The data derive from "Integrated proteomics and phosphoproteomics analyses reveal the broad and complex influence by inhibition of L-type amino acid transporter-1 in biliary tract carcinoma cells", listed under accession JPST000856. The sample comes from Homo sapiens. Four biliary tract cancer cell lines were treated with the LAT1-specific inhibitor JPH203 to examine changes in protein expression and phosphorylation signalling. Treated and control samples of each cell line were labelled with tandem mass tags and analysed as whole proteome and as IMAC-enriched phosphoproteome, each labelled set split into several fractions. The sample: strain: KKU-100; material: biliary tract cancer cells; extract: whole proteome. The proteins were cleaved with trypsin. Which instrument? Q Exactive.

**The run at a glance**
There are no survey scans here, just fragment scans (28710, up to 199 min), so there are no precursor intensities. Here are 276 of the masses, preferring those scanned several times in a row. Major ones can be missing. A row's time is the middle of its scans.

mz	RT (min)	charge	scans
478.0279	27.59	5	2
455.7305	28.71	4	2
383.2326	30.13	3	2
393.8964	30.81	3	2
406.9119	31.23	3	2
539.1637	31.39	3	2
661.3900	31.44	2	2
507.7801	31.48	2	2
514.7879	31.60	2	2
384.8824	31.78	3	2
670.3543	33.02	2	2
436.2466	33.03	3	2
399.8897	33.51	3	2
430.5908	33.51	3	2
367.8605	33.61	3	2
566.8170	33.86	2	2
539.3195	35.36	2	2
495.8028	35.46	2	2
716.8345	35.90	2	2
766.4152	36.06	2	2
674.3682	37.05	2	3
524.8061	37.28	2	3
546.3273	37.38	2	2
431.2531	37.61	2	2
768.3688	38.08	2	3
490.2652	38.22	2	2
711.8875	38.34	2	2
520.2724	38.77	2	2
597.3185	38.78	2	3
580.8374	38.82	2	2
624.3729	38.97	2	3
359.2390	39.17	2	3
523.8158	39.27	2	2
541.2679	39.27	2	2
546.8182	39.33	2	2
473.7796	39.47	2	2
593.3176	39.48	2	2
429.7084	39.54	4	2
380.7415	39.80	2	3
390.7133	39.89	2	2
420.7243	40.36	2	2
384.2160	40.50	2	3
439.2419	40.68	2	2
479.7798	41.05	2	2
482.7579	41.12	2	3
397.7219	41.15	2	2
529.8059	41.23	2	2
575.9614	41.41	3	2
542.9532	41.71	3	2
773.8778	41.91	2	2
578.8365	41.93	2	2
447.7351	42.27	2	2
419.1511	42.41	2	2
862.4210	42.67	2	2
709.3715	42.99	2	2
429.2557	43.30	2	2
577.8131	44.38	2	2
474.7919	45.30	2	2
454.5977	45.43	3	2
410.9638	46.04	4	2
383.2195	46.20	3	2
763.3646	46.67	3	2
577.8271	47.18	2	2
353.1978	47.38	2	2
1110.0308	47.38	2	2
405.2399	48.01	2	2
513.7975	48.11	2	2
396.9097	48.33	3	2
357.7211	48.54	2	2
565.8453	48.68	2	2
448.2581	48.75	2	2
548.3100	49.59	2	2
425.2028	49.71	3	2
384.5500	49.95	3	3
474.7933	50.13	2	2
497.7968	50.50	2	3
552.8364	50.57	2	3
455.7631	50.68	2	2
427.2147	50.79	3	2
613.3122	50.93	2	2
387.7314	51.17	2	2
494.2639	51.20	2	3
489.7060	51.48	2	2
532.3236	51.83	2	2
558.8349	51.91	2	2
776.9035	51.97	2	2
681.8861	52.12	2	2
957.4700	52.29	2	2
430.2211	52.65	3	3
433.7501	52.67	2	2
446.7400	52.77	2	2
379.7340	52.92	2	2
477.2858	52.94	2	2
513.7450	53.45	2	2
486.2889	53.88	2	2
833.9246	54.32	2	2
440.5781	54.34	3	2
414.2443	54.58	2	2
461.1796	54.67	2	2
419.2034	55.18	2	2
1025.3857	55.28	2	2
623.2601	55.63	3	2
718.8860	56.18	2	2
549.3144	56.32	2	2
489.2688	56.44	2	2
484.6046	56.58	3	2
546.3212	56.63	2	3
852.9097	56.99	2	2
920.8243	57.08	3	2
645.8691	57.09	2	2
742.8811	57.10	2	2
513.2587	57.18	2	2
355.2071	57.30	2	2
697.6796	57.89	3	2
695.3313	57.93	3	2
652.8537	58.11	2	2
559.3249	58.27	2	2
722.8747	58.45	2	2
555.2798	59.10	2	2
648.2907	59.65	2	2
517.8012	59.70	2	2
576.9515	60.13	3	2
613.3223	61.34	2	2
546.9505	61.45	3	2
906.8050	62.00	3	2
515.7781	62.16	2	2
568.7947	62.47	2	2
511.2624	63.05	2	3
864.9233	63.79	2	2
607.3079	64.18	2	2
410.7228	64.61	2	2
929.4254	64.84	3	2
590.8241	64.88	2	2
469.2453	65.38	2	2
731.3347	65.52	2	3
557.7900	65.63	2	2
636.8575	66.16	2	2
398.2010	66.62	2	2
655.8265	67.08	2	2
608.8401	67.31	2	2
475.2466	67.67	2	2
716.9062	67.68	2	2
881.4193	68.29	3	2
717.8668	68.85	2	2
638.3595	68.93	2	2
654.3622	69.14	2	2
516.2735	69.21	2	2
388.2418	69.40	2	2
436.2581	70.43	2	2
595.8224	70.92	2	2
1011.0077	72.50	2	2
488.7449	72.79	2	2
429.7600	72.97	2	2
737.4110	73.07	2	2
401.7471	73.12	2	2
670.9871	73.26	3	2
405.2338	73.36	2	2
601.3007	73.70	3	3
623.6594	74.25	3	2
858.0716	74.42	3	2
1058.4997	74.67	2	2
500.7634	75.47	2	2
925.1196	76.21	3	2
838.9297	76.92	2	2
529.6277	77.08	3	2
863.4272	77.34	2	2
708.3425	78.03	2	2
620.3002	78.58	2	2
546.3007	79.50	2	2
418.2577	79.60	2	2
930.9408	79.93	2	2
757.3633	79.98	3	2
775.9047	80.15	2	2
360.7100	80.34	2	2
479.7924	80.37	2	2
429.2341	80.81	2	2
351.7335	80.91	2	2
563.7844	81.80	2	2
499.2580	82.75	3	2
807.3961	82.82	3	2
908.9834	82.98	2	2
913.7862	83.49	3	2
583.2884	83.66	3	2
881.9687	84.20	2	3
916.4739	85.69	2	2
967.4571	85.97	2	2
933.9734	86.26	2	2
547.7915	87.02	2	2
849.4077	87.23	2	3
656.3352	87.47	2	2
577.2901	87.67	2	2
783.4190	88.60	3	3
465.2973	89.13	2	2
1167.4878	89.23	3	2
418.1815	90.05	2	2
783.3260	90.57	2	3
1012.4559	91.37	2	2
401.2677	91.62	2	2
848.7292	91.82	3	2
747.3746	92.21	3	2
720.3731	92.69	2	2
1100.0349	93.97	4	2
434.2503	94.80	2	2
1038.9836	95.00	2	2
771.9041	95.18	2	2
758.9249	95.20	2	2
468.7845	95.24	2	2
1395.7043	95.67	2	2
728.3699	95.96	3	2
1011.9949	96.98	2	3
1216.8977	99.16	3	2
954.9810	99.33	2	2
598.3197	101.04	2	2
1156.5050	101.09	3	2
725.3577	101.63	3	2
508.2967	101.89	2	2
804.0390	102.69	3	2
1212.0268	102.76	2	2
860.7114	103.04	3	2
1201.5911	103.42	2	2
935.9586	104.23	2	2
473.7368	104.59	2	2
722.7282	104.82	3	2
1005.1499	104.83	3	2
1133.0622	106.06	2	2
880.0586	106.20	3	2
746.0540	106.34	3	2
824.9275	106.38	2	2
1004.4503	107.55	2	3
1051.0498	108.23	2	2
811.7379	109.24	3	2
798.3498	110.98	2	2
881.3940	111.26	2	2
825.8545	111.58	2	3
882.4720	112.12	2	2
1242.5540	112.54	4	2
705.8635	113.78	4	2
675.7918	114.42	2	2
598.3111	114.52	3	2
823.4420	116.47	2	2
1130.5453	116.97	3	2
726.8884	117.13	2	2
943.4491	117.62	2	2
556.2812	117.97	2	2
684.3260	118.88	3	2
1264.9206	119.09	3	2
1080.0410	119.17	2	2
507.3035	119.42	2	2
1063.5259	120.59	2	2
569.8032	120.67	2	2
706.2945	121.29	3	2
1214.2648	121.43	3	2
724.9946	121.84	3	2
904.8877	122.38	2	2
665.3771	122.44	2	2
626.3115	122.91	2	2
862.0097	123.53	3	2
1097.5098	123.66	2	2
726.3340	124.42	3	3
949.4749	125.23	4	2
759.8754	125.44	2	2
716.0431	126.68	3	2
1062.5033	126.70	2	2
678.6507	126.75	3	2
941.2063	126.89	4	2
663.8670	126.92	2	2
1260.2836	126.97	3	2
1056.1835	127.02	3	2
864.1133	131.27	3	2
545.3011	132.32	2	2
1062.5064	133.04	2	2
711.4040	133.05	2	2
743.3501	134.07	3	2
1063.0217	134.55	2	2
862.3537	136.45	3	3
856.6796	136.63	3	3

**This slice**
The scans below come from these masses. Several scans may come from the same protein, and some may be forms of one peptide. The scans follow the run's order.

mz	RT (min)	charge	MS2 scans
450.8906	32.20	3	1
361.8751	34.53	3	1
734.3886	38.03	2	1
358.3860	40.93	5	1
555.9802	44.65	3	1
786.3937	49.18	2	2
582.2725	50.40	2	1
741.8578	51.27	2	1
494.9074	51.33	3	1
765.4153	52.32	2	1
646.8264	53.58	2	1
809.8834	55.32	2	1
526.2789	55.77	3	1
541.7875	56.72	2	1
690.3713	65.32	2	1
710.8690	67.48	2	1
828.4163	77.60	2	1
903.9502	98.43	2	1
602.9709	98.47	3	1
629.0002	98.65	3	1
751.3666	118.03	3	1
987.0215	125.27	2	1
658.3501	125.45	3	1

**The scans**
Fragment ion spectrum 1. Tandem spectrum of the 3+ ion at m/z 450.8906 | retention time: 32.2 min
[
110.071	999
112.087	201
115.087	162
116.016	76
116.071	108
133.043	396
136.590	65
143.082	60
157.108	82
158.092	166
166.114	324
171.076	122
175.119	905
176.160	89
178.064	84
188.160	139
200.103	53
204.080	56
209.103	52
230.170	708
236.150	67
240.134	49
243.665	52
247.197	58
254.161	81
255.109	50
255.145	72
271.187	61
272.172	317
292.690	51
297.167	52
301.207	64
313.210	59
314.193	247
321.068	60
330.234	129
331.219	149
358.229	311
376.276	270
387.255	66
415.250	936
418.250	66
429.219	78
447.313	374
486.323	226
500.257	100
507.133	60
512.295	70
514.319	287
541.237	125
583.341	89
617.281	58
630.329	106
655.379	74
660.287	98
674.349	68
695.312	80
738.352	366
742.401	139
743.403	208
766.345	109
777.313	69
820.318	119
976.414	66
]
Proposed peptide: [TMT6plex]-QGVC[Carbamidomethyl]C[Carbamidomethyl]ADRR
ID confidence: 99%
Not ruled out: none in contention
What each peak is: 415.250 is b(2) | 175.119 is y(1) | 230.170 is whole tag | 133.043 is C(cam) immonium | 166.114 is y(2)++ | 358.229 is b(1) | 514.319 is b(3) | 314.193 is y(2)-NH3 | 486.323 is a(3) | 112.087 is R-NH3 immonium | 158.092 is y(1)-NH3 | 331.219 is y(2) | 330.234 is a(1) | 820.318 is y(6)-NH3 | 500.257 is y(4)-NH3 | 660.287 is y(5)-NH3 | 157.108 is y(1)-H2O | 429.219 is y(3)-NH3 | 674.349 is b(4) | 387.255 is a(2) | 976.414 is y(8)-NH3 | 507.133 is C[Carbamidomethyl]C[Carbamidomethyl]AD internal | 313.210 is y(2)-H2O

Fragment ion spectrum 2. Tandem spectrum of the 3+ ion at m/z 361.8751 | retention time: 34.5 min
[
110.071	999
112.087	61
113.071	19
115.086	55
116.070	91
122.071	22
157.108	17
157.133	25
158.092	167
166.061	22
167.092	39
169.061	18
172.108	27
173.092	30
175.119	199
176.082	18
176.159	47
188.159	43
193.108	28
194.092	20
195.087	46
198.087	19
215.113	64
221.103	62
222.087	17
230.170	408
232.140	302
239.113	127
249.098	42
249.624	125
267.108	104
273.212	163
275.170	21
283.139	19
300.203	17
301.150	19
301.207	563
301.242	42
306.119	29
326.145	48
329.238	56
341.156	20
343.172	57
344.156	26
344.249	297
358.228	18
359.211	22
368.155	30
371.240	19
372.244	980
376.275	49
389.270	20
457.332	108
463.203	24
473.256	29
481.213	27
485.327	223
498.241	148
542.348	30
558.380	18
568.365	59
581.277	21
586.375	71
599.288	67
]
Proposed peptide: [TMT6plex]-AAITHEGR
ID confidence: 99%
Not ruled out: none in contention
What each peak is: 110.071 is H immonium | 372.244 is b(2) | 301.207 is b(1) | 230.170 is whole tag | 232.140 is y(2) | 344.249 is a(2) | 485.327 is b(3) | 175.119 is y(1) | 158.092 is y(1)-NH3 | 273.212 is a(1) | 498.241 is y(4) | 239.113 is TH internal | 249.624 is y(4)++ | 457.332 is a(3) | 267.108 is HE internal | 586.375 is b(4) | 599.288 is y(5) | 215.113 is y(2)-NH3 | 221.103 is TH-H2O internal | 112.087 is R-NH3 immonium | 568.365 is b(4)-H2O | 343.172 is y(3)-H2O | 249.098 is HE-H2O internal | 368.155 is THE internal | 481.213 is y(4)-NH3 | 344.156 is y(3)-NH3 | 581.277 is y(5)-H2O | 558.380 is a(4) | 157.108 is y(1)-H2O

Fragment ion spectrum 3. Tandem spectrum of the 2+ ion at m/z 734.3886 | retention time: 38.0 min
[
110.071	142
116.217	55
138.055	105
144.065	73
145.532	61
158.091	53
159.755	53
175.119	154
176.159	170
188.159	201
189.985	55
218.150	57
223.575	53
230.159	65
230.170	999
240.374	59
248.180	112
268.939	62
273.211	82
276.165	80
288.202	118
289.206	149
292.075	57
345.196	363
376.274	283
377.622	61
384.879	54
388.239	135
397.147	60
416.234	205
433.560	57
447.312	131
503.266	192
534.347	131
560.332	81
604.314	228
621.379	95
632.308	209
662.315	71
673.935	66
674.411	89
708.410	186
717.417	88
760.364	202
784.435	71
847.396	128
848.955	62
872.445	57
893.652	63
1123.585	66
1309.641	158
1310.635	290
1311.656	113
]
Proposed peptide: [TMT6plex]-DASEQSSSAK[TMT6plex]
ID confidence: 99%
Not ruled out: none in contention
What each peak is: 230.170 is whole tag | 345.196 is b(1) | 376.274 is y(1) | 604.314 is a(4) | 632.308 is b(4) | 416.234 is b(2) | 760.364 is b(5) | 503.266 is b(3) | 708.410 is y(5) | 388.239 is a(2) | 534.347 is y(3) | 447.312 is y(2) | 847.396 is b(6) | 621.379 is y(4) | 1123.585 is y(9)

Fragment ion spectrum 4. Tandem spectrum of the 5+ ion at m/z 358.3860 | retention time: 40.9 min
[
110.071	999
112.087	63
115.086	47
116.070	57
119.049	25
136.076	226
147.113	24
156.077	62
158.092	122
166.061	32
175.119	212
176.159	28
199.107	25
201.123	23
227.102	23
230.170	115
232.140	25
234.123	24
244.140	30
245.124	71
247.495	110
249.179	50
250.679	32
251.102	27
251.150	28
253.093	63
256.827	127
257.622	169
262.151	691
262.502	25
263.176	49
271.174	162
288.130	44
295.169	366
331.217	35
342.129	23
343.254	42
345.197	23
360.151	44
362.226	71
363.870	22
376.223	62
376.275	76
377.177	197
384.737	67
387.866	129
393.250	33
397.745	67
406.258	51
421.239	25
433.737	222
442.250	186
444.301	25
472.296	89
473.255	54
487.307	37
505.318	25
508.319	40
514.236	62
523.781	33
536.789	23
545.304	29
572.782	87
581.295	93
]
Proposed peptide: [TMT6plex]-RRPEDYDIHN[Deamidated]SR
ID confidence: 99%
Not ruled out: none in contention
What each peak is: 110.071 is H immonium | 262.151 is y(2) | 295.169 is b(5)+++ | 136.076 is Y immonium | 433.737 is b(5)-NH3++ | 175.119 is y(1) | 377.177 is y(3) | 442.250 is b(5)++ | 257.622 is y(4)++ | 387.866 is b(7)+++ | 256.827 is b(4)+++ | 158.092 is y(1)-NH3 | 230.170 is whole tag | 581.295 is b(7)++ | 572.782 is b(7)-NH3++ | 245.124 is y(2)-NH3 | 384.737 is b(4)++ | 253.093 is HN[Deamidated] internal | 112.087 is R-NH3 immonium | 376.223 is b(4)-NH3++ | 514.236 is y(4) | 263.176 is b(2)-NH3++ | 360.151 is y(3)-NH3 | 523.781 is b(6)++ | 244.140 is y(2)-H2O | 251.150 is IH internal | 199.107 is PE-CO internal | 227.102 is PE internal | 342.129 is PED internal

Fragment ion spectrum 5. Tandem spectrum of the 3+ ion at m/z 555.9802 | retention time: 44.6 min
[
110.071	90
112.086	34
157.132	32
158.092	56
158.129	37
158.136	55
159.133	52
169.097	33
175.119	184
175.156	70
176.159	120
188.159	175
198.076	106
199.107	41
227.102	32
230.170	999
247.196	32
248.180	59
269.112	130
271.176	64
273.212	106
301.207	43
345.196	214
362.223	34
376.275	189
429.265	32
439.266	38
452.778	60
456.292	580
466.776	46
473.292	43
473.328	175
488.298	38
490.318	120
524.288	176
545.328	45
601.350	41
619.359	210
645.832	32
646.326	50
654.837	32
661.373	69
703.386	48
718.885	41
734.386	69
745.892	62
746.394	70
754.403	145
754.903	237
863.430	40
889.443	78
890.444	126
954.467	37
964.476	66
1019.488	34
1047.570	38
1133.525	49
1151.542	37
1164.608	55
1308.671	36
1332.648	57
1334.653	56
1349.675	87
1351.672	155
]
Proposed peptide: [TMT6plex]-DK[TMT6plex]TEDENK[TMT6plex]
ID confidence: 99%
Not ruled out: none in contention
What each peak is: 230.170 is whole tag | 345.196 is b(1) | 619.359 is y(3) | 376.275 is y(1) | 524.288 is b(5)++ | 490.318 is y(2) | 734.386 is y(4) | 661.373 is y(7)++ | 964.476 is y(6) | 703.386 is K[TMT6plex]TED internal | 466.776 is b(4)++ | 473.292 is y(2)-NH3 | 601.350 is y(3)-H2O | 863.430 is y(5) | 1047.570 is b(5) | 645.832 is b(7)++

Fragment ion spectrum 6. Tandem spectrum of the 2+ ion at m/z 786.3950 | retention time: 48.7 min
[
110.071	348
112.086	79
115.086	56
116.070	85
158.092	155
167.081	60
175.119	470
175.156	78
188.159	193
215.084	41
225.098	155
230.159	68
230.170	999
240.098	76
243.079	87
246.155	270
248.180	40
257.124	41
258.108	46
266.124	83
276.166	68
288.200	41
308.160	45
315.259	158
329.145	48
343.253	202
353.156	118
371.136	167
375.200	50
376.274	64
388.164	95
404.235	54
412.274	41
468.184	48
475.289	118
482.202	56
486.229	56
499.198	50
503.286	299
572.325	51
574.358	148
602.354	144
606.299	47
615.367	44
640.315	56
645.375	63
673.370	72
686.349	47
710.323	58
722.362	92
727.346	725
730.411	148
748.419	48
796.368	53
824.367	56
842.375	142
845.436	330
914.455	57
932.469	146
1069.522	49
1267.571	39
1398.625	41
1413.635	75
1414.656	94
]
Proposed peptide: [TMT6plex]-LC[Carbamidomethyl]VQN[Deamidated]SHQEAR
ID confidence: 99%
Not ruled out: none in contention
What each peak is: 230.170 is whole tag | 727.346 is y(6) | 175.119 is y(1) | 110.071 is H immonium | 845.436 is b(5) | 503.286 is b(2) | 246.155 is y(2) | 343.253 is b(1) | 315.259 is a(1) | 158.092 is y(1)-NH3 | 225.098 is SH internal | 730.411 is b(4) | 574.358 is a(3) | 932.469 is b(6) | 602.354 is b(3) | 842.375 is y(7) | 475.289 is a(2) | 353.156 is SHQ internal | 388.164 is C[Carbamidomethyl]VQ internal | 266.124 is HQ internal | 112.086 is R-NH3 immonium | 240.098 is QE-H2O internal | 710.323 is y(6)-NH3 | 914.455 is b(6)-H2O | 640.315 is y(5) | 824.367 is y(7)-H2O | 482.202 is SHQE internal | 486.229 is y(4)-NH3 | 375.200 is y(3) | 1069.522 is b(7) | 329.145 is QEA internal | 468.184 is QN[Deamidated]SH internal | 258.108 is QE internal

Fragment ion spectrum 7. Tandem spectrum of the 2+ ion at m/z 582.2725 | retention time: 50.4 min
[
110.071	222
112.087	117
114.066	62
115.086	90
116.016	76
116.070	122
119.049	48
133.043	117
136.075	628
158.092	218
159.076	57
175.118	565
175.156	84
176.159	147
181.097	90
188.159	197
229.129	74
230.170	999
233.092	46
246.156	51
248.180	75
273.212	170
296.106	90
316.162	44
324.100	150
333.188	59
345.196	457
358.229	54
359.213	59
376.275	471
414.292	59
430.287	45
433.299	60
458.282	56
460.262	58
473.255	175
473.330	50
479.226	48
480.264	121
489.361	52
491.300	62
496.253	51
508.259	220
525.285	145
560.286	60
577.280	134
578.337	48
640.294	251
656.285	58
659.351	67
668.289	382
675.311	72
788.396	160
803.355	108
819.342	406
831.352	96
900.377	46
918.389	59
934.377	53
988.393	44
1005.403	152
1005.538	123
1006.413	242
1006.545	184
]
Proposed peptide: [TMT6plex]-DYC[Carbamidomethyl]YSAR
ID confidence: 99%
Not ruled out: none in contention
What each peak is: 230.170 is whole tag | 136.075 is Y immonium | 175.118 is y(1) | 345.196 is b(1) | 819.342 is y(6) | 668.289 is b(3) | 640.294 is a(3) | 508.259 is b(2) | 158.092 is y(1)-NH3 | 480.264 is a(2) | 112.087 is R-NH3 immonium | 133.043 is C(cam) immonium | 803.355 is a(4) | 831.352 is b(4) | 229.129 is y(2)-NH3 | 333.188 is y(3) | 918.389 is b(5) | 656.285 is y(5) | 246.156 is y(2) | 496.253 is y(4) | 479.226 is y(4)-NH3 | 900.377 is b(5)-H2O | 316.162 is y(3)-NH3

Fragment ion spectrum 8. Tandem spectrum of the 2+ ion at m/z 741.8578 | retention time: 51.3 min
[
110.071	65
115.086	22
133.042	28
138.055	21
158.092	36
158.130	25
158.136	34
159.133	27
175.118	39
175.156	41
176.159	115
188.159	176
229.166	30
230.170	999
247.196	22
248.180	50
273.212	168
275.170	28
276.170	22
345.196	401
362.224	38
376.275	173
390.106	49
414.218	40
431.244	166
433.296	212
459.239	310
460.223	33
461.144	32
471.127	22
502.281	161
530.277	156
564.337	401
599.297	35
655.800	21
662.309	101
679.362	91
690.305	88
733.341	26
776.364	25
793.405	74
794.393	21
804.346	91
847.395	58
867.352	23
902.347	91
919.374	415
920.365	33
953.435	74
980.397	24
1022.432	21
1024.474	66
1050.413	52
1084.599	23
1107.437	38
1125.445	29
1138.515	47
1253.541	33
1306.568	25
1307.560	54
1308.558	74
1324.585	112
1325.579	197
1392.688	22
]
Proposed peptide: [TMT6plex]-DNAC[Carbamidomethyl]NDMGK[TMT6plex]
ID confidence: 99%
Not ruled out: none in contention
What each peak is: 230.170 is whole tag | 919.374 is b(6) | 345.196 is b(1) | 564.337 is y(3) | 459.239 is b(2) | 433.296 is y(2) | 376.275 is y(1) | 431.244 is a(2) | 502.281 is a(3) | 530.277 is b(3) | 662.309 is a(4) | 679.362 is y(4) | 804.346 is b(5) | 902.347 is b(6)-NH3 | 690.305 is b(4) | 953.435 is y(6) | 793.405 is y(5) | 1024.474 is y(7) | 1050.413 is b(7) | 390.106 is C[Carbamidomethyl]ND internal | 1138.515 is y(8) | 1107.437 is b(8) | 461.144 is AC[Carbamidomethyl]ND internal | 133.042 is C(cam) immonium | 733.341 is prec-NH3++

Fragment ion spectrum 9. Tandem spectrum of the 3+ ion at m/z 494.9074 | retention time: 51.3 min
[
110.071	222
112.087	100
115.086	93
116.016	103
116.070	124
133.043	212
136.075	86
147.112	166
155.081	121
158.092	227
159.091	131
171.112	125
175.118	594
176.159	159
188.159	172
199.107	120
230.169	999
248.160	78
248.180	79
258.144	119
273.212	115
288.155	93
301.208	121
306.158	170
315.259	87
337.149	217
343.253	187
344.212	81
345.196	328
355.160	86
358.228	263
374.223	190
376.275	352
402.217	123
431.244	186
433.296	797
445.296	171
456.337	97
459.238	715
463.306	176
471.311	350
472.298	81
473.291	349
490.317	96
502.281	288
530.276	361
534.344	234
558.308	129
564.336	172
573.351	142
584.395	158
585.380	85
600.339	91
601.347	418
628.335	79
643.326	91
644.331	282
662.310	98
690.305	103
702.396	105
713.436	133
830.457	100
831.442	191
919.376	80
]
The same neutral mass as scan 8, in a different charge state and at about the same time. Recurring here: that scan's b(1), b(2), b(3), b(4), b(6), y(1), y(2) and y(3).
Proposed peptide: [TMT6plex]-DNAC[Carbamidomethyl]NDMGK[TMT6plex]
ID confidence: 99%
Not ruled out: none in contention
What each peak is: 230.169 is whole tag | 433.296 is y(2) | 459.238 is b(2) | 530.276 is b(3) | 376.275 is y(1) | 345.196 is b(1) | 502.281 is a(3) | 133.043 is C(cam) immonium | 431.244 is a(2) | 564.336 is y(3) | 690.305 is b(4) | 662.310 is a(4) | 919.376 is b(6)

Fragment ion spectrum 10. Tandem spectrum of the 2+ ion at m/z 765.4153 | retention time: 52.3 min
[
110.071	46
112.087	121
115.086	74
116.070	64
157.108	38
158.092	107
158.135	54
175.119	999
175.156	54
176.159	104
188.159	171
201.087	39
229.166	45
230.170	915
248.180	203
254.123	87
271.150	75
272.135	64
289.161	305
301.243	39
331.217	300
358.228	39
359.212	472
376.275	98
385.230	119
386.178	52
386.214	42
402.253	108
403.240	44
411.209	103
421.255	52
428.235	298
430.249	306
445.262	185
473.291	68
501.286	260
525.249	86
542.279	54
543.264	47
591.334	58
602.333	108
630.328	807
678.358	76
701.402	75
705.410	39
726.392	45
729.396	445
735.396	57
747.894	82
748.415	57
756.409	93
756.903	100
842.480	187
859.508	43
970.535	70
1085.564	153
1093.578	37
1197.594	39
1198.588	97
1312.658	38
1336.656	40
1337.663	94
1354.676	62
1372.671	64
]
Proposed peptide: [TMT6plex]-EAAEVLQN[Deamidated]NRR
ID confidence: 98%
Not ruled out: none in contention
What each peak is: 175.119 is y(1) | 230.170 is whole tag | 630.328 is b(4) | 359.212 is b(1) | 729.396 is b(5) | 430.249 is b(2) | 331.217 is y(2) | 428.235 is y(3)-NH3 | 501.286 is b(3) | 842.480 is b(6) | 445.262 is y(3) | 1085.564 is b(8) | 112.087 is R-NH3 immonium | 602.333 is a(4) | 402.253 is a(2) | 158.092 is y(1)-NH3 | 756.903 is prec-NH3++ | 756.409 is prec-H2O++ | 678.358 is b(10)++ | 271.150 is NR internal | 701.402 is a(5) | 970.535 is b(7) | 473.291 is a(3) | 542.279 is y(9)-NH3++ | 386.178 is N[Deamidated]NR internal | 543.264 is y(4)-NH3 | 201.087 is AE internal | 157.108 is y(1)-H2O

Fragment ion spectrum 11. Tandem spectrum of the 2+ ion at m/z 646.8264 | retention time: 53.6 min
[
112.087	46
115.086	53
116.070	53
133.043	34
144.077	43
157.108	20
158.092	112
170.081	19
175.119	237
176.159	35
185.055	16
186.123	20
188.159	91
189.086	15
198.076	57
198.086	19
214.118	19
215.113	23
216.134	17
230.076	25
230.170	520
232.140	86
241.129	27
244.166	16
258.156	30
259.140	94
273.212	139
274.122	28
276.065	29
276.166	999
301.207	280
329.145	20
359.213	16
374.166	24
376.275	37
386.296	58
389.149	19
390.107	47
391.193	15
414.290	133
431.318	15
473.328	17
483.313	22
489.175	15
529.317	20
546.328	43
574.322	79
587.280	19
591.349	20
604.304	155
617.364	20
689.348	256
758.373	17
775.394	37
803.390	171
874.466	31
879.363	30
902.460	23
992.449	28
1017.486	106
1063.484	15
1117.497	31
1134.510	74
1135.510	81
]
Proposed peptide: [TMT6plex]-ALC[Carbamidomethyl]DNVDTR
ID confidence: 99%
Not ruled out: none in contention
What each peak is: 276.166 is y(2) | 230.170 is whole tag | 301.207 is b(1) | 689.348 is b(4) | 175.119 is y(1) | 803.390 is b(5) | 604.304 is y(5) | 273.212 is a(1) | 414.290 is b(2) | 158.092 is y(1)-NH3 | 1017.486 is b(7) | 259.140 is y(2)-NH3 | 574.322 is b(3) | 386.296 is a(2) | 390.107 is C[Carbamidomethyl]DN internal | 112.087 is R-NH3 immonium | 546.328 is a(3) | 775.394 is a(5) | 133.043 is C(cam) immonium | 874.466 is a(6) | 879.363 is y(7) | 258.156 is y(2)-H2O | 276.065 is C[Carbamidomethyl]D internal | 274.122 is LC[Carbamidomethyl] internal | 992.449 is y(8) | 230.076 is DN internal | 374.166 is y(3)-NH3 | 902.460 is b(6) | 157.108 is y(1)-H2O | 329.145 is DNV internal | 186.123 is NV-CO internal | 214.118 is NV internal | 587.280 is y(5)-NH3 | 389.149 is LC[Carbamidomethyl]D internal | 489.175 is C[Carbamidomethyl]DNV internal | 391.193 is y(3)

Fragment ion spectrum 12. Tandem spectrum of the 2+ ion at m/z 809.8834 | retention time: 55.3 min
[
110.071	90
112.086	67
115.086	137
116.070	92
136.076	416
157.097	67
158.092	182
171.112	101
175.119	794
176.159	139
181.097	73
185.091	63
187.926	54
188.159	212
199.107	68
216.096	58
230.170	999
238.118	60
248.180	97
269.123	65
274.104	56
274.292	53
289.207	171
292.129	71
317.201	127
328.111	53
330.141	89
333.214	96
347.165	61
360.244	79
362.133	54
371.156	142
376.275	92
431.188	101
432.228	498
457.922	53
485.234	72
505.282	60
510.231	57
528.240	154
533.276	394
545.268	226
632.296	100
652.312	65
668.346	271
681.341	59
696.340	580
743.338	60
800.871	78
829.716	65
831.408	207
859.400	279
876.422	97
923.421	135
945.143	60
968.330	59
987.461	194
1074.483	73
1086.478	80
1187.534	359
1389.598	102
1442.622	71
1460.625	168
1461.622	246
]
Proposed peptide: [TMT6plex]-SDTYYQSPTGDR
ID confidence: 99%
Not ruled out: none in contention
What each peak is: 230.170 is whole tag | 175.119 is y(1) | 696.340 is b(4) | 432.228 is b(2) | 136.076 is Y immonium | 533.276 is b(3) | 1187.534 is y(10) | 859.400 is b(5) | 668.346 is a(4) | 545.268 is y(5) | 831.408 is a(5) | 987.461 is b(6) | 158.092 is y(1)-NH3 | 289.207 is a(1) | 528.240 is y(5)-NH3 | 371.156 is PTGD internal | 923.421 is y(8) | 317.201 is b(1) | 171.112 is PT-CO internal | 431.188 is y(4)-NH3 | 632.296 is y(6) | 330.141 is y(3)-NH3 | 1086.478 is y(9) | 800.871 is prec-H2O++ | 181.097 is PT-H2O internal | 1074.483 is b(7) | 292.129 is YQ internal | 199.107 is PT internal | 157.097 is SP-CO internal | 112.086 is R-NH3 immonium | 185.091 is SP internal | 347.165 is y(3) | 743.338 is y(7)-NH3 | 505.282 is a(3) | 216.096 is QS internal | 274.104 is TGD internal

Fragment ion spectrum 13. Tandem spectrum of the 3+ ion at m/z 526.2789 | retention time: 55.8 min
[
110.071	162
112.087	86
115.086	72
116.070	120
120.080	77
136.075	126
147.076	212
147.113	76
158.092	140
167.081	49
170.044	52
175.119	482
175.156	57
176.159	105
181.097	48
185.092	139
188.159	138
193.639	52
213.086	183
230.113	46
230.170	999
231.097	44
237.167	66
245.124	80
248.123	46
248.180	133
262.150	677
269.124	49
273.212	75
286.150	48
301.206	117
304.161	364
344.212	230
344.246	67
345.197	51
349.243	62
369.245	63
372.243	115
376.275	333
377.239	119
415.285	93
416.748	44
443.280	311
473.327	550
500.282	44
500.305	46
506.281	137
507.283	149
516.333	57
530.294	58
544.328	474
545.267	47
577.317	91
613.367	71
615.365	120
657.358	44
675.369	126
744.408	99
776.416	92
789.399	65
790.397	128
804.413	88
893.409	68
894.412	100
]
Proposed peptide: [TMT6plex]-RMIETAQVDER
ID confidence: 90%
Not ruled out: none in contention
What each peak is: 230.170 is whole tag | 175.119 is y(1) | 304.161 is y(2) | 158.092 is y(1)-NH3 | 112.087 is R-NH3 immonium | 613.367 is b(3)-NH3 | 530.294 is b(7)++ | 193.639 is b(1)++ | 286.150 is y(2)-H2O | 500.282 is b(2)-NH3

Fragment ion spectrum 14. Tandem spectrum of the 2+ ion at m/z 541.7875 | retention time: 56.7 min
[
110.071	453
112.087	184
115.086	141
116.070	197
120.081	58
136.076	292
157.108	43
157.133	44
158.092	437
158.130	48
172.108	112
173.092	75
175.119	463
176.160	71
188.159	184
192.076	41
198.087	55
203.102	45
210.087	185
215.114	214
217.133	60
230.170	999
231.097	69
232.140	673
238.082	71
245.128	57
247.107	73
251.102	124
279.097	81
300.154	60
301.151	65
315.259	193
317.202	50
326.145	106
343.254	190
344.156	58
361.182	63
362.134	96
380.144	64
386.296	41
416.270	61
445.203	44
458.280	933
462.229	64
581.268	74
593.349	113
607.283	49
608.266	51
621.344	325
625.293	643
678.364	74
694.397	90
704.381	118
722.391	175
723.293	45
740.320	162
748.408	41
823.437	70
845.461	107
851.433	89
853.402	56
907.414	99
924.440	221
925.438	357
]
Proposed peptide: [TMT6plex]-IN[Deamidated]YTEGR
ID confidence: 99%
Not ruled out: none in contention
What each peak is: 230.170 is whole tag | 458.280 is b(2) | 232.140 is y(2) | 625.293 is y(5) | 175.119 is y(1) | 158.092 is y(1)-NH3 | 621.344 is b(3) | 136.076 is Y immonium | 215.114 is y(2)-NH3 | 315.259 is a(1) | 343.254 is b(1) | 112.087 is R-NH3 immonium | 722.391 is b(4) | 740.320 is y(6) | 251.102 is N[Deamidated]Y-CO internal | 704.381 is b(4)-H2O | 593.349 is a(3) | 362.134 is N[Deamidated]YT-H2O internal | 694.397 is a(4) | 851.433 is b(5) | 279.097 is N[Deamidated]Y internal | 823.437 is a(5) | 231.097 is TE internal | 462.229 is y(4) | 380.144 is N[Deamidated]YT internal | 361.182 is y(3) | 344.156 is y(3)-NH3 | 608.266 is y(5)-NH3 | 607.283 is y(5)-H2O | 723.293 is y(6)-NH3 | 203.102 is TE-CO internal | 445.203 is y(4)-NH3 | 157.108 is y(1)-H2O

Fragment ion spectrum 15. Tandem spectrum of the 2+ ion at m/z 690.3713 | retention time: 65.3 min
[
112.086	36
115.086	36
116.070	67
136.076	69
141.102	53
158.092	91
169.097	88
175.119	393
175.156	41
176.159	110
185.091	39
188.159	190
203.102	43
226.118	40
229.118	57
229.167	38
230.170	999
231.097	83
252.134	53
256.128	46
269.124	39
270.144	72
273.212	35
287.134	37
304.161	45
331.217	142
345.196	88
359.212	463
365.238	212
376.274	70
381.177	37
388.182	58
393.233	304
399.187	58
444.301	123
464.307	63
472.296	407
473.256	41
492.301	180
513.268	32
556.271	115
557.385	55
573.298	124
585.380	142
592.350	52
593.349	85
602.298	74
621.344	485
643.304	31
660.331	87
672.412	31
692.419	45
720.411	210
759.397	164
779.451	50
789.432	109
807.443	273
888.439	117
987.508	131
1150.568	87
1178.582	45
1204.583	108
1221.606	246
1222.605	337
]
Proposed peptide: [TMT6plex]-YVEVSPATER
ID confidence: 99%
Not ruled out: none in contention
What each peak is: 230.170 is whole tag | 621.344 is b(3) | 175.119 is y(1) | 393.233 is b(1) | 807.443 is b(5) | 365.238 is a(1) | 720.411 is b(4) | 492.301 is b(2) | 759.397 is y(7) | 987.508 is y(9) | 573.298 is y(5) | 888.439 is y(8) | 556.271 is y(5)-NH3 | 789.432 is b(5)-H2O | 158.092 is y(1)-NH3 | 169.097 is PA internal | 660.331 is y(6) | 593.349 is a(3) | 231.097 is TE internal | 270.144 is PAT internal | 136.076 is Y immonium | 464.307 is a(2) | 388.182 is y(3)-NH3 | 399.187 is PATE internal | 229.118 is VE internal | 141.102 is PA-CO internal | 252.134 is PAT-H2O internal | 779.451 is a(5) | 256.128 is SPA internal | 304.161 is y(2) | 692.419 is a(4) | 203.102 is TE-CO internal | 185.091 is SP internal | 287.134 is y(2)-NH3 | 112.086 is R-NH3 immonium | 643.304 is y(6)-NH3

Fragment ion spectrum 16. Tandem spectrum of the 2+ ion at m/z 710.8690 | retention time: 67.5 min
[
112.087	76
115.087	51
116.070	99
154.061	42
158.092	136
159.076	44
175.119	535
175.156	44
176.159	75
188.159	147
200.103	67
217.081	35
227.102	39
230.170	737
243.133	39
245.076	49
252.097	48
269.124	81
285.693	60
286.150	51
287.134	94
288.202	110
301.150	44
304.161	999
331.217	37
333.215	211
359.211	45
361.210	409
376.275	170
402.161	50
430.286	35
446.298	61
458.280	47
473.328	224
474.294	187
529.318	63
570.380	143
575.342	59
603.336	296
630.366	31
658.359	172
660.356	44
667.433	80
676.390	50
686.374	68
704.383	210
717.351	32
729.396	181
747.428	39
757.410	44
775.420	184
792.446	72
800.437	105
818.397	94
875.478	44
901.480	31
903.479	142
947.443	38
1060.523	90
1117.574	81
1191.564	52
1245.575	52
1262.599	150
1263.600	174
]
Proposed peptide: [TMT6plex]-MIETAQVDER
ID confidence: 99%
Not ruled out: none in contention
What each peak is: 304.161 is y(2) | 230.170 is whole tag | 175.119 is y(1) | 361.210 is b(1) | 603.336 is b(3) | 333.215 is a(1) | 704.383 is b(4) | 474.294 is b(2) | 775.420 is b(5) | 903.479 is b(6) | 158.092 is y(1)-NH3 | 287.134 is y(2)-NH3 | 818.397 is y(7) | 1060.523 is y(9) | 1117.574 is b(8) | 112.087 is R-NH3 immonium | 686.374 is b(4)-H2O | 200.103 is AQ internal | 446.298 is a(2) | 575.342 is a(3) | 286.150 is y(2)-H2O | 402.161 is y(3)-NH3 | 676.390 is a(4) | 245.076 is DE internal | 301.150 is TAQ internal | 875.478 is a(6) | 757.410 is b(5)-H2O | 243.133 is IE internal | 747.428 is a(5) | 947.443 is y(8) | 217.081 is DE-CO internal | 717.351 is y(6)

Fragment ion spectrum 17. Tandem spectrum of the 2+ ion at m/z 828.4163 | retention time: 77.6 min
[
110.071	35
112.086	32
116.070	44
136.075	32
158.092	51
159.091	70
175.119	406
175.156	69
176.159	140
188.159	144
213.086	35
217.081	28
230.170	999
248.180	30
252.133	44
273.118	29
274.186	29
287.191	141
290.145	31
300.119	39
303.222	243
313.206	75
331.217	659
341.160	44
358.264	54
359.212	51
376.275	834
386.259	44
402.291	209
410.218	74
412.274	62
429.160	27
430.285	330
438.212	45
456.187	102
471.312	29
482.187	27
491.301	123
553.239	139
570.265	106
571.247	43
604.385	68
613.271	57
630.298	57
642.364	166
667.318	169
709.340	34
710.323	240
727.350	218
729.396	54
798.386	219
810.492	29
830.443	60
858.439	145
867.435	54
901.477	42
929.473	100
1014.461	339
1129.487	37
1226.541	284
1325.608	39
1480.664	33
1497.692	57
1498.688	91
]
Proposed peptide: [TMT6plex]-TVPDSEAPPGWDR
ID confidence: 99%
Not ruled out: none in contention
What each peak is: 230.170 is whole tag | 331.217 is b(1) | 175.119 is y(1) | 1014.461 is y(9) | 430.285 is b(2) | 1226.541 is y(11) | 303.222 is a(1) | 710.323 is y(6)-NH3 | 798.386 is y(7) | 727.350 is y(6) | 402.291 is a(2) | 642.364 is b(4) | 858.439 is b(6) | 553.239 is PPGWD internal | 456.187 is PGWD internal | 929.473 is b(7) | 159.091 is W immonium | 412.274 is b(2)-H2O | 830.443 is a(6) | 630.298 is y(5) | 613.271 is y(5)-NH3 | 729.396 is b(5) | 158.092 is y(1)-NH3 | 438.212 is PPGW internal | 252.133 is PPG internal | 341.160 is PGW internal | 901.477 is a(7) | 1325.608 is y(12) | 300.119 is PDS internal | 1129.487 is y(10) | 213.086 is PD internal | 709.340 is y(6)-H2O | 112.086 is R-NH3 immonium | 290.145 is y(2) | 273.118 is y(2)-NH3 | 217.081 is SE internal | 429.160 is PDSE internal

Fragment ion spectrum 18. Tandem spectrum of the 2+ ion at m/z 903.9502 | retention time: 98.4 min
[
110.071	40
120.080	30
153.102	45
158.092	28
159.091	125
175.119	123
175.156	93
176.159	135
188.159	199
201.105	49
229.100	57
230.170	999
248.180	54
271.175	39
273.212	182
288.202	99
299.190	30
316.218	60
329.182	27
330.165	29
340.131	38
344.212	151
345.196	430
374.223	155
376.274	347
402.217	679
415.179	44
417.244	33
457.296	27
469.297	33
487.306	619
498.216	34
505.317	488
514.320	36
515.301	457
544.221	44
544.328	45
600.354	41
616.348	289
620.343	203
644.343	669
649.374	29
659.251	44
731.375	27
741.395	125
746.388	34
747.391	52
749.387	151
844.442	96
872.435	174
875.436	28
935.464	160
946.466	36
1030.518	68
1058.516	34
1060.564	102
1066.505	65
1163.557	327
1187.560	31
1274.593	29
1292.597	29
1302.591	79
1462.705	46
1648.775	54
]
Proposed peptide: [TMT6plex]-DGIEPMWEDEK[TMT6plex]
ID confidence: 99%
Not ruled out: none in contention
What each peak is: 230.170 is whole tag | 402.217 is b(2) | 644.343 is b(4) | 487.306 is a(3) | 505.317 is y(2) | 515.301 is b(3) | 345.196 is b(1) | 376.274 is y(1) | 1163.557 is y(7) | 616.348 is a(4) | 620.343 is y(3) | 872.435 is b(6) | 935.464 is y(5) | 374.223 is a(2) | 749.387 is y(4) | 159.091 is W immonium | 741.395 is b(5) | 844.442 is a(6) | 1302.591 is b(9) | 1030.518 is a(7) | 1066.505 is y(6) | 229.100 is PM internal | 201.105 is PM-CO internal | 1462.705 is y(10) | 544.221 is EPMW internal | 415.179 is PMW internal | 659.251 is PMWED internal | 1058.516 is b(7) | 1187.560 is b(8) | 1274.593 is y(8)-H2O | 1292.597 is y(8) | 731.375 is y(4)-H2O

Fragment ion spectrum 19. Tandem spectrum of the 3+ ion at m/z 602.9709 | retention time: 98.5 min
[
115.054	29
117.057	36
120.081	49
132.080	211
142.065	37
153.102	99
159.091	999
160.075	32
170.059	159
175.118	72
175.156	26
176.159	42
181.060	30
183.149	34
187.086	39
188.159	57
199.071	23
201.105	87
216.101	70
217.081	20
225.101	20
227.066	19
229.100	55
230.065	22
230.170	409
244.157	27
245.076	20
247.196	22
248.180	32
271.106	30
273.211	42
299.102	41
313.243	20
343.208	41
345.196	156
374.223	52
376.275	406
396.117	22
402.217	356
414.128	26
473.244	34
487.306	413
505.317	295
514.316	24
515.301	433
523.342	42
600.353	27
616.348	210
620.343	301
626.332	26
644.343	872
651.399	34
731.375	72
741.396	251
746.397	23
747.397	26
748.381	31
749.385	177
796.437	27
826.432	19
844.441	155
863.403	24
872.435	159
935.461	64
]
The same neutral mass as scan 18, at another charge and at about the same time. Recurring here: scan 18's b(4), b(5), b(6), y(1), y(2), y(3), y(4) and y(5).
Proposed peptide: [TMT6plex]-DGIEPMWEDEK[TMT6plex]
ID confidence: 99%
Not ruled out: none in contention
What each peak is: 159.091 is W immonium | 644.343 is b(4) | 515.301 is b(3) | 487.306 is a(3) | 230.170 is whole tag | 376.275 is y(1) | 402.217 is b(2) | 620.343 is y(3) | 505.317 is y(2) | 741.396 is b(5) | 616.348 is a(4) | 749.385 is y(4) | 872.435 is b(6) | 345.196 is b(1) | 844.441 is a(6) | 201.105 is PM-CO internal | 731.375 is y(4)-H2O | 935.461 is y(5) | 229.100 is PM internal | 374.223 is a(2) | 244.157 is y(2)-H2O++ | 626.332 is b(4)-H2O | 245.076 is ED internal | 217.081 is ED-CO internal | 227.066 is ED-H2O internal

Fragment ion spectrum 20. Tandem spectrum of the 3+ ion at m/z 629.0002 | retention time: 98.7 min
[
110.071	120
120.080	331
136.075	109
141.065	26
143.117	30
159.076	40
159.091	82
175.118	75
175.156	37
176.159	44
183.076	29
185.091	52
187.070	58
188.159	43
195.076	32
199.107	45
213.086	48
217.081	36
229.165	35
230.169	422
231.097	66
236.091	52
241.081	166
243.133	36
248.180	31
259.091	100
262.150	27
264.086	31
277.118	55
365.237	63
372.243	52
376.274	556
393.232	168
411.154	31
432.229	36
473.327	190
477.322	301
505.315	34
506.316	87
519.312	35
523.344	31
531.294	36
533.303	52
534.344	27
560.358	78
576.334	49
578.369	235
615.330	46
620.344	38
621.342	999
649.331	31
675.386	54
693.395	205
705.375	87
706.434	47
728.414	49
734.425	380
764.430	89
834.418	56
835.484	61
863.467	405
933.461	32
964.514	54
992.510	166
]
Proposed peptide: [TMT6plex]-YLDLEEEADTTK[TMT6plex]
ID confidence: 99%
Not ruled out: none in contention
What each peak is: 621.342 is b(3) | 376.274 is y(1) | 230.169 is whole tag | 863.467 is b(5) | 734.425 is b(4) | 477.322 is y(2) | 578.369 is y(3) | 693.395 is y(4) | 393.232 is b(1) | 992.510 is b(6) | 241.081 is EE-H2O internal | 136.075 is Y immonium | 259.091 is EE internal | 764.430 is y(5) | 506.316 is b(2) | 560.358 is y(3)-H2O | 231.097 is EE-CO internal | 365.237 is a(1) | 187.070 is AD internal | 964.514 is a(6) | 675.386 is y(4)-H2O | 706.434 is a(4) | 159.076 is AD-CO internal | 243.133 is LE internal | 217.081 is DT internal

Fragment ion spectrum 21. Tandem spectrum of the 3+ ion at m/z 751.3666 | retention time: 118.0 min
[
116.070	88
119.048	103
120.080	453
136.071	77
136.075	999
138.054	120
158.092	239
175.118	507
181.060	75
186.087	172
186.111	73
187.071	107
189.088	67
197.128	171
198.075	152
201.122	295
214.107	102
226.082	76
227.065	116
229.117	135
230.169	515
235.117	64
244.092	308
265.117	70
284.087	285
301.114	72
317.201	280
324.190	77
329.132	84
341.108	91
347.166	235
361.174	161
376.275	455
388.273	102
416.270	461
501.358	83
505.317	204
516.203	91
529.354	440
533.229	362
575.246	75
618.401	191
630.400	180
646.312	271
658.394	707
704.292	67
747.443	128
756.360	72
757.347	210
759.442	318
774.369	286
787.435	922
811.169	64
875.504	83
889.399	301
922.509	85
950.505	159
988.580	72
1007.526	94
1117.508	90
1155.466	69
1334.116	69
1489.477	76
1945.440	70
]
Proposed peptide: [TMT6plex]-SVLEEYGQDLDQLGEGDR
ID confidence: 99%
Not ruled out: none in contention
What each peak is: 136.075 is Y immonium | 787.435 is b(5) | 658.394 is b(4) | 230.169 is whole tag | 175.118 is y(1) | 416.270 is b(2) | 529.354 is b(3) | 533.229 is y(5) | 759.442 is a(5) | 244.092 is QD internal | 889.399 is y(8) | 201.122 is DL-CO internal | 774.369 is y(7) | 317.201 is b(1) | 646.312 is y(6) | 158.092 is y(1)-NH3 | 347.166 is y(3) | 757.347 is y(7)-NH3 | 630.400 is a(4) | 186.087 is GQ internal | 950.505 is b(6) | 229.117 is DL internal | 187.071 is GE internal | 388.273 is a(2) | 1007.526 is b(7) | 516.203 is y(5)-NH3 | 1117.508 is y(10) | 922.509 is a(6) | 501.358 is a(3) | 575.246 is y(15)+++ | 301.114 is GQD internal | 756.360 is y(7)-H2O

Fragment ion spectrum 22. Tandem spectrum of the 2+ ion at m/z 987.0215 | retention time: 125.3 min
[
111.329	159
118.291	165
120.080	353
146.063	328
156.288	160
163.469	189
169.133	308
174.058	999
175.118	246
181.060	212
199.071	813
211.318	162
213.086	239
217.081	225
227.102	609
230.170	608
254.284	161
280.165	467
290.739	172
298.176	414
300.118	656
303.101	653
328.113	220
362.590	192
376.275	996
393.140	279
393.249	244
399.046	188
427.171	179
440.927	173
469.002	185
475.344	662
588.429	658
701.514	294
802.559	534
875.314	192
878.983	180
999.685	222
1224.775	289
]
Proposed peptide: [Acetyl]-MESETEPEPVTLLVK[TMT6plex]
ID confidence: 99%
Not ruled out: none in contention
What each peak is: 174.058 is b(1) | 376.275 is y(1) | 475.344 is y(2) | 588.429 is y(3) | 303.101 is b(2) | 230.170 is whole tag | 802.559 is y(5) | 280.165 is PVT-H2O internal | 298.176 is PVT internal | 146.063 is a(1) | 701.514 is y(4) | 1224.775 is y(9)

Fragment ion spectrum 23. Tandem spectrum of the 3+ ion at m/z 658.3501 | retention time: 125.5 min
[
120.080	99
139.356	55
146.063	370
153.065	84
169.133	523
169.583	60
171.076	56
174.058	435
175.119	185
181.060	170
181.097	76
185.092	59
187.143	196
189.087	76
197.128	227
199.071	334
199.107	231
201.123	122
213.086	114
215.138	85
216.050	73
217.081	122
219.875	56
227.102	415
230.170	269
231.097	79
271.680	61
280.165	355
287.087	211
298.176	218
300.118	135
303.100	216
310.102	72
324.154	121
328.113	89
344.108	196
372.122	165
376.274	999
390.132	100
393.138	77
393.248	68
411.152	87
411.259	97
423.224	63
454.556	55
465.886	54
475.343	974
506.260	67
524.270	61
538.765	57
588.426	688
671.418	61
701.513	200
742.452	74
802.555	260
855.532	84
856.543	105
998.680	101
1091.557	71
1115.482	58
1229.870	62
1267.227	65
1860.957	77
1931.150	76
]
The same neutral mass as scan 22, at another charge and at about the same time. The peaks in common include scan 22's b(1), b(2), y(1), y(2), y(3), y(4) and y(5).
Proposed peptide: [Acetyl]-MESETEPEPVTLLVK[TMT6plex]
ID confidence: 99%
Not ruled out: none in contention
What each peak is: 376.274 is y(1) | 475.343 is y(2) | 588.426 is y(3) | 169.133 is PV-CO internal | 174.058 is b(1) | 227.102 is EP internal | 146.063 is a(1) | 280.165 is PVT-H2O internal | 199.071 is ES-H2O internal | 230.170 is whole tag | 802.555 is y(5) | 199.107 is EP-CO internal | 197.128 is PV internal | 298.176 is PVT internal | 303.100 is b(2) | 701.513 is y(4) | 187.143 is TL-CO internal | 372.122 is b(3)-H2O | 201.123 is VT internal | 217.081 is ES internal | 324.154 is PEP internal | 213.086 is ET-H2O internal | 998.680 is y(7) | 390.132 is b(3) | 411.259 is PVTL internal | 215.138 is TL internal | 231.097 is ET internal | 189.087 is ES-CO internal | 423.224 is PEPV internal | 524.270 is PEPVT internal

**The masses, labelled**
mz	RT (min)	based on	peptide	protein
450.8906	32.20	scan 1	[TMT6plex]-QGVC[Carbamidomethyl]C[Carbamidomethyl]ADRR	GRN
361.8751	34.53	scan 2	[TMT6plex]-AAITHEGR	NEURL4
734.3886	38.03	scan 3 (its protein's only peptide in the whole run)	[TMT6plex]-DASEQSSSAK[TMT6plex]	MARF1 (rests on one peptide)
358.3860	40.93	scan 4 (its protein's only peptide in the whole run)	[TMT6plex]-RRPEDYDIHN[Deamidated]SR	YTHDC1 (rests on one peptide)
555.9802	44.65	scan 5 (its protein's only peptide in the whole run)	[TMT6plex]-DK[TMT6plex]TEDENK[TMT6plex]	TOR1AIP2 (rests on one peptide)
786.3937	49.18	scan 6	[TMT6plex]-LC[Carbamidomethyl]VQN[Deamidated]SHQEAR	CSTF2T
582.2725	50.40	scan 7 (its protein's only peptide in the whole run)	[TMT6plex]-DYC[Carbamidomethyl]YSAR	TMEM63B (rests on one peptide)
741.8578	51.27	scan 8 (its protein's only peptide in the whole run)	[TMT6plex]-DNAC[Carbamidomethyl]NDMGK[TMT6plex]	C12orf57 (rests on one peptide)
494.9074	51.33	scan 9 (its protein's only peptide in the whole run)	[TMT6plex]-DNAC[Carbamidomethyl]NDMGK[TMT6plex]	C12orf57 (rests on one peptide)
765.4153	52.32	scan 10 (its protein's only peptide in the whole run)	[TMT6plex]-EAAEVLQN[Deamidated]NRR	UBE2M (or a close relative) (rests on one peptide)
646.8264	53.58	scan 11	[TMT6plex]-ALC[Carbamidomethyl]DNVDTR	CARS1
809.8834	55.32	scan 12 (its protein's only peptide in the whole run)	[TMT6plex]-SDTYYQSPTGDR	MBD1 (rests on one peptide)
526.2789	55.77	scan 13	[TMT6plex]-RMIETAQVDER	RAB21
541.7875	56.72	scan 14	[TMT6plex]-IN[Deamidated]YTEGR	GPI
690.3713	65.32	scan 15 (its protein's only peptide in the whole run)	[TMT6plex]-YVEVSPATER	RBM12 (rests on one peptide)
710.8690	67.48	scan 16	[TMT6plex]-MIETAQVDER	RAB21
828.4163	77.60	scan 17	[TMT6plex]-TVPDSEAPPGWDR	SEC16A
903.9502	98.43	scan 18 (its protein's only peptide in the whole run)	[TMT6plex]-DGIEPMWEDEK[TMT6plex]	EIF4E (rests on one peptide)
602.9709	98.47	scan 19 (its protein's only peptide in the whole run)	[TMT6plex]-DGIEPMWEDEK[TMT6plex]	EIF4E (rests on one peptide)
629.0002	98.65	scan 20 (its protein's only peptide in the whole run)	[TMT6plex]-YLDLEEEADTTK[TMT6plex]	BAG5 (rests on one peptide)
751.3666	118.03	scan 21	[TMT6plex]-SVLEEYGQDLDQLGEGDR	NEURL4
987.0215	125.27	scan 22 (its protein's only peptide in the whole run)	[Acetyl]-MESETEPEPVTLLVK[TMT6plex]	HERPUD1 (rests on one peptide)
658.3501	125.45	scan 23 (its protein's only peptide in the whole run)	[Acetyl]-MESETEPEPVTLLVK[TMT6plex]	HERPUD1 (rests on one peptide)

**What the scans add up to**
- Scans 2 and 21: 2 peptides of Neuralized-like protein 4 (NEURL4, Q96JN8). These scans cover residues 141-158 and 531-538 of its 1562 residues.
- Scans 13 and 16: 2 peptides of Ras-related protein Rab-21 (RAB21, Q9UL25). These scans cover residues 179-189 of its 225 residues.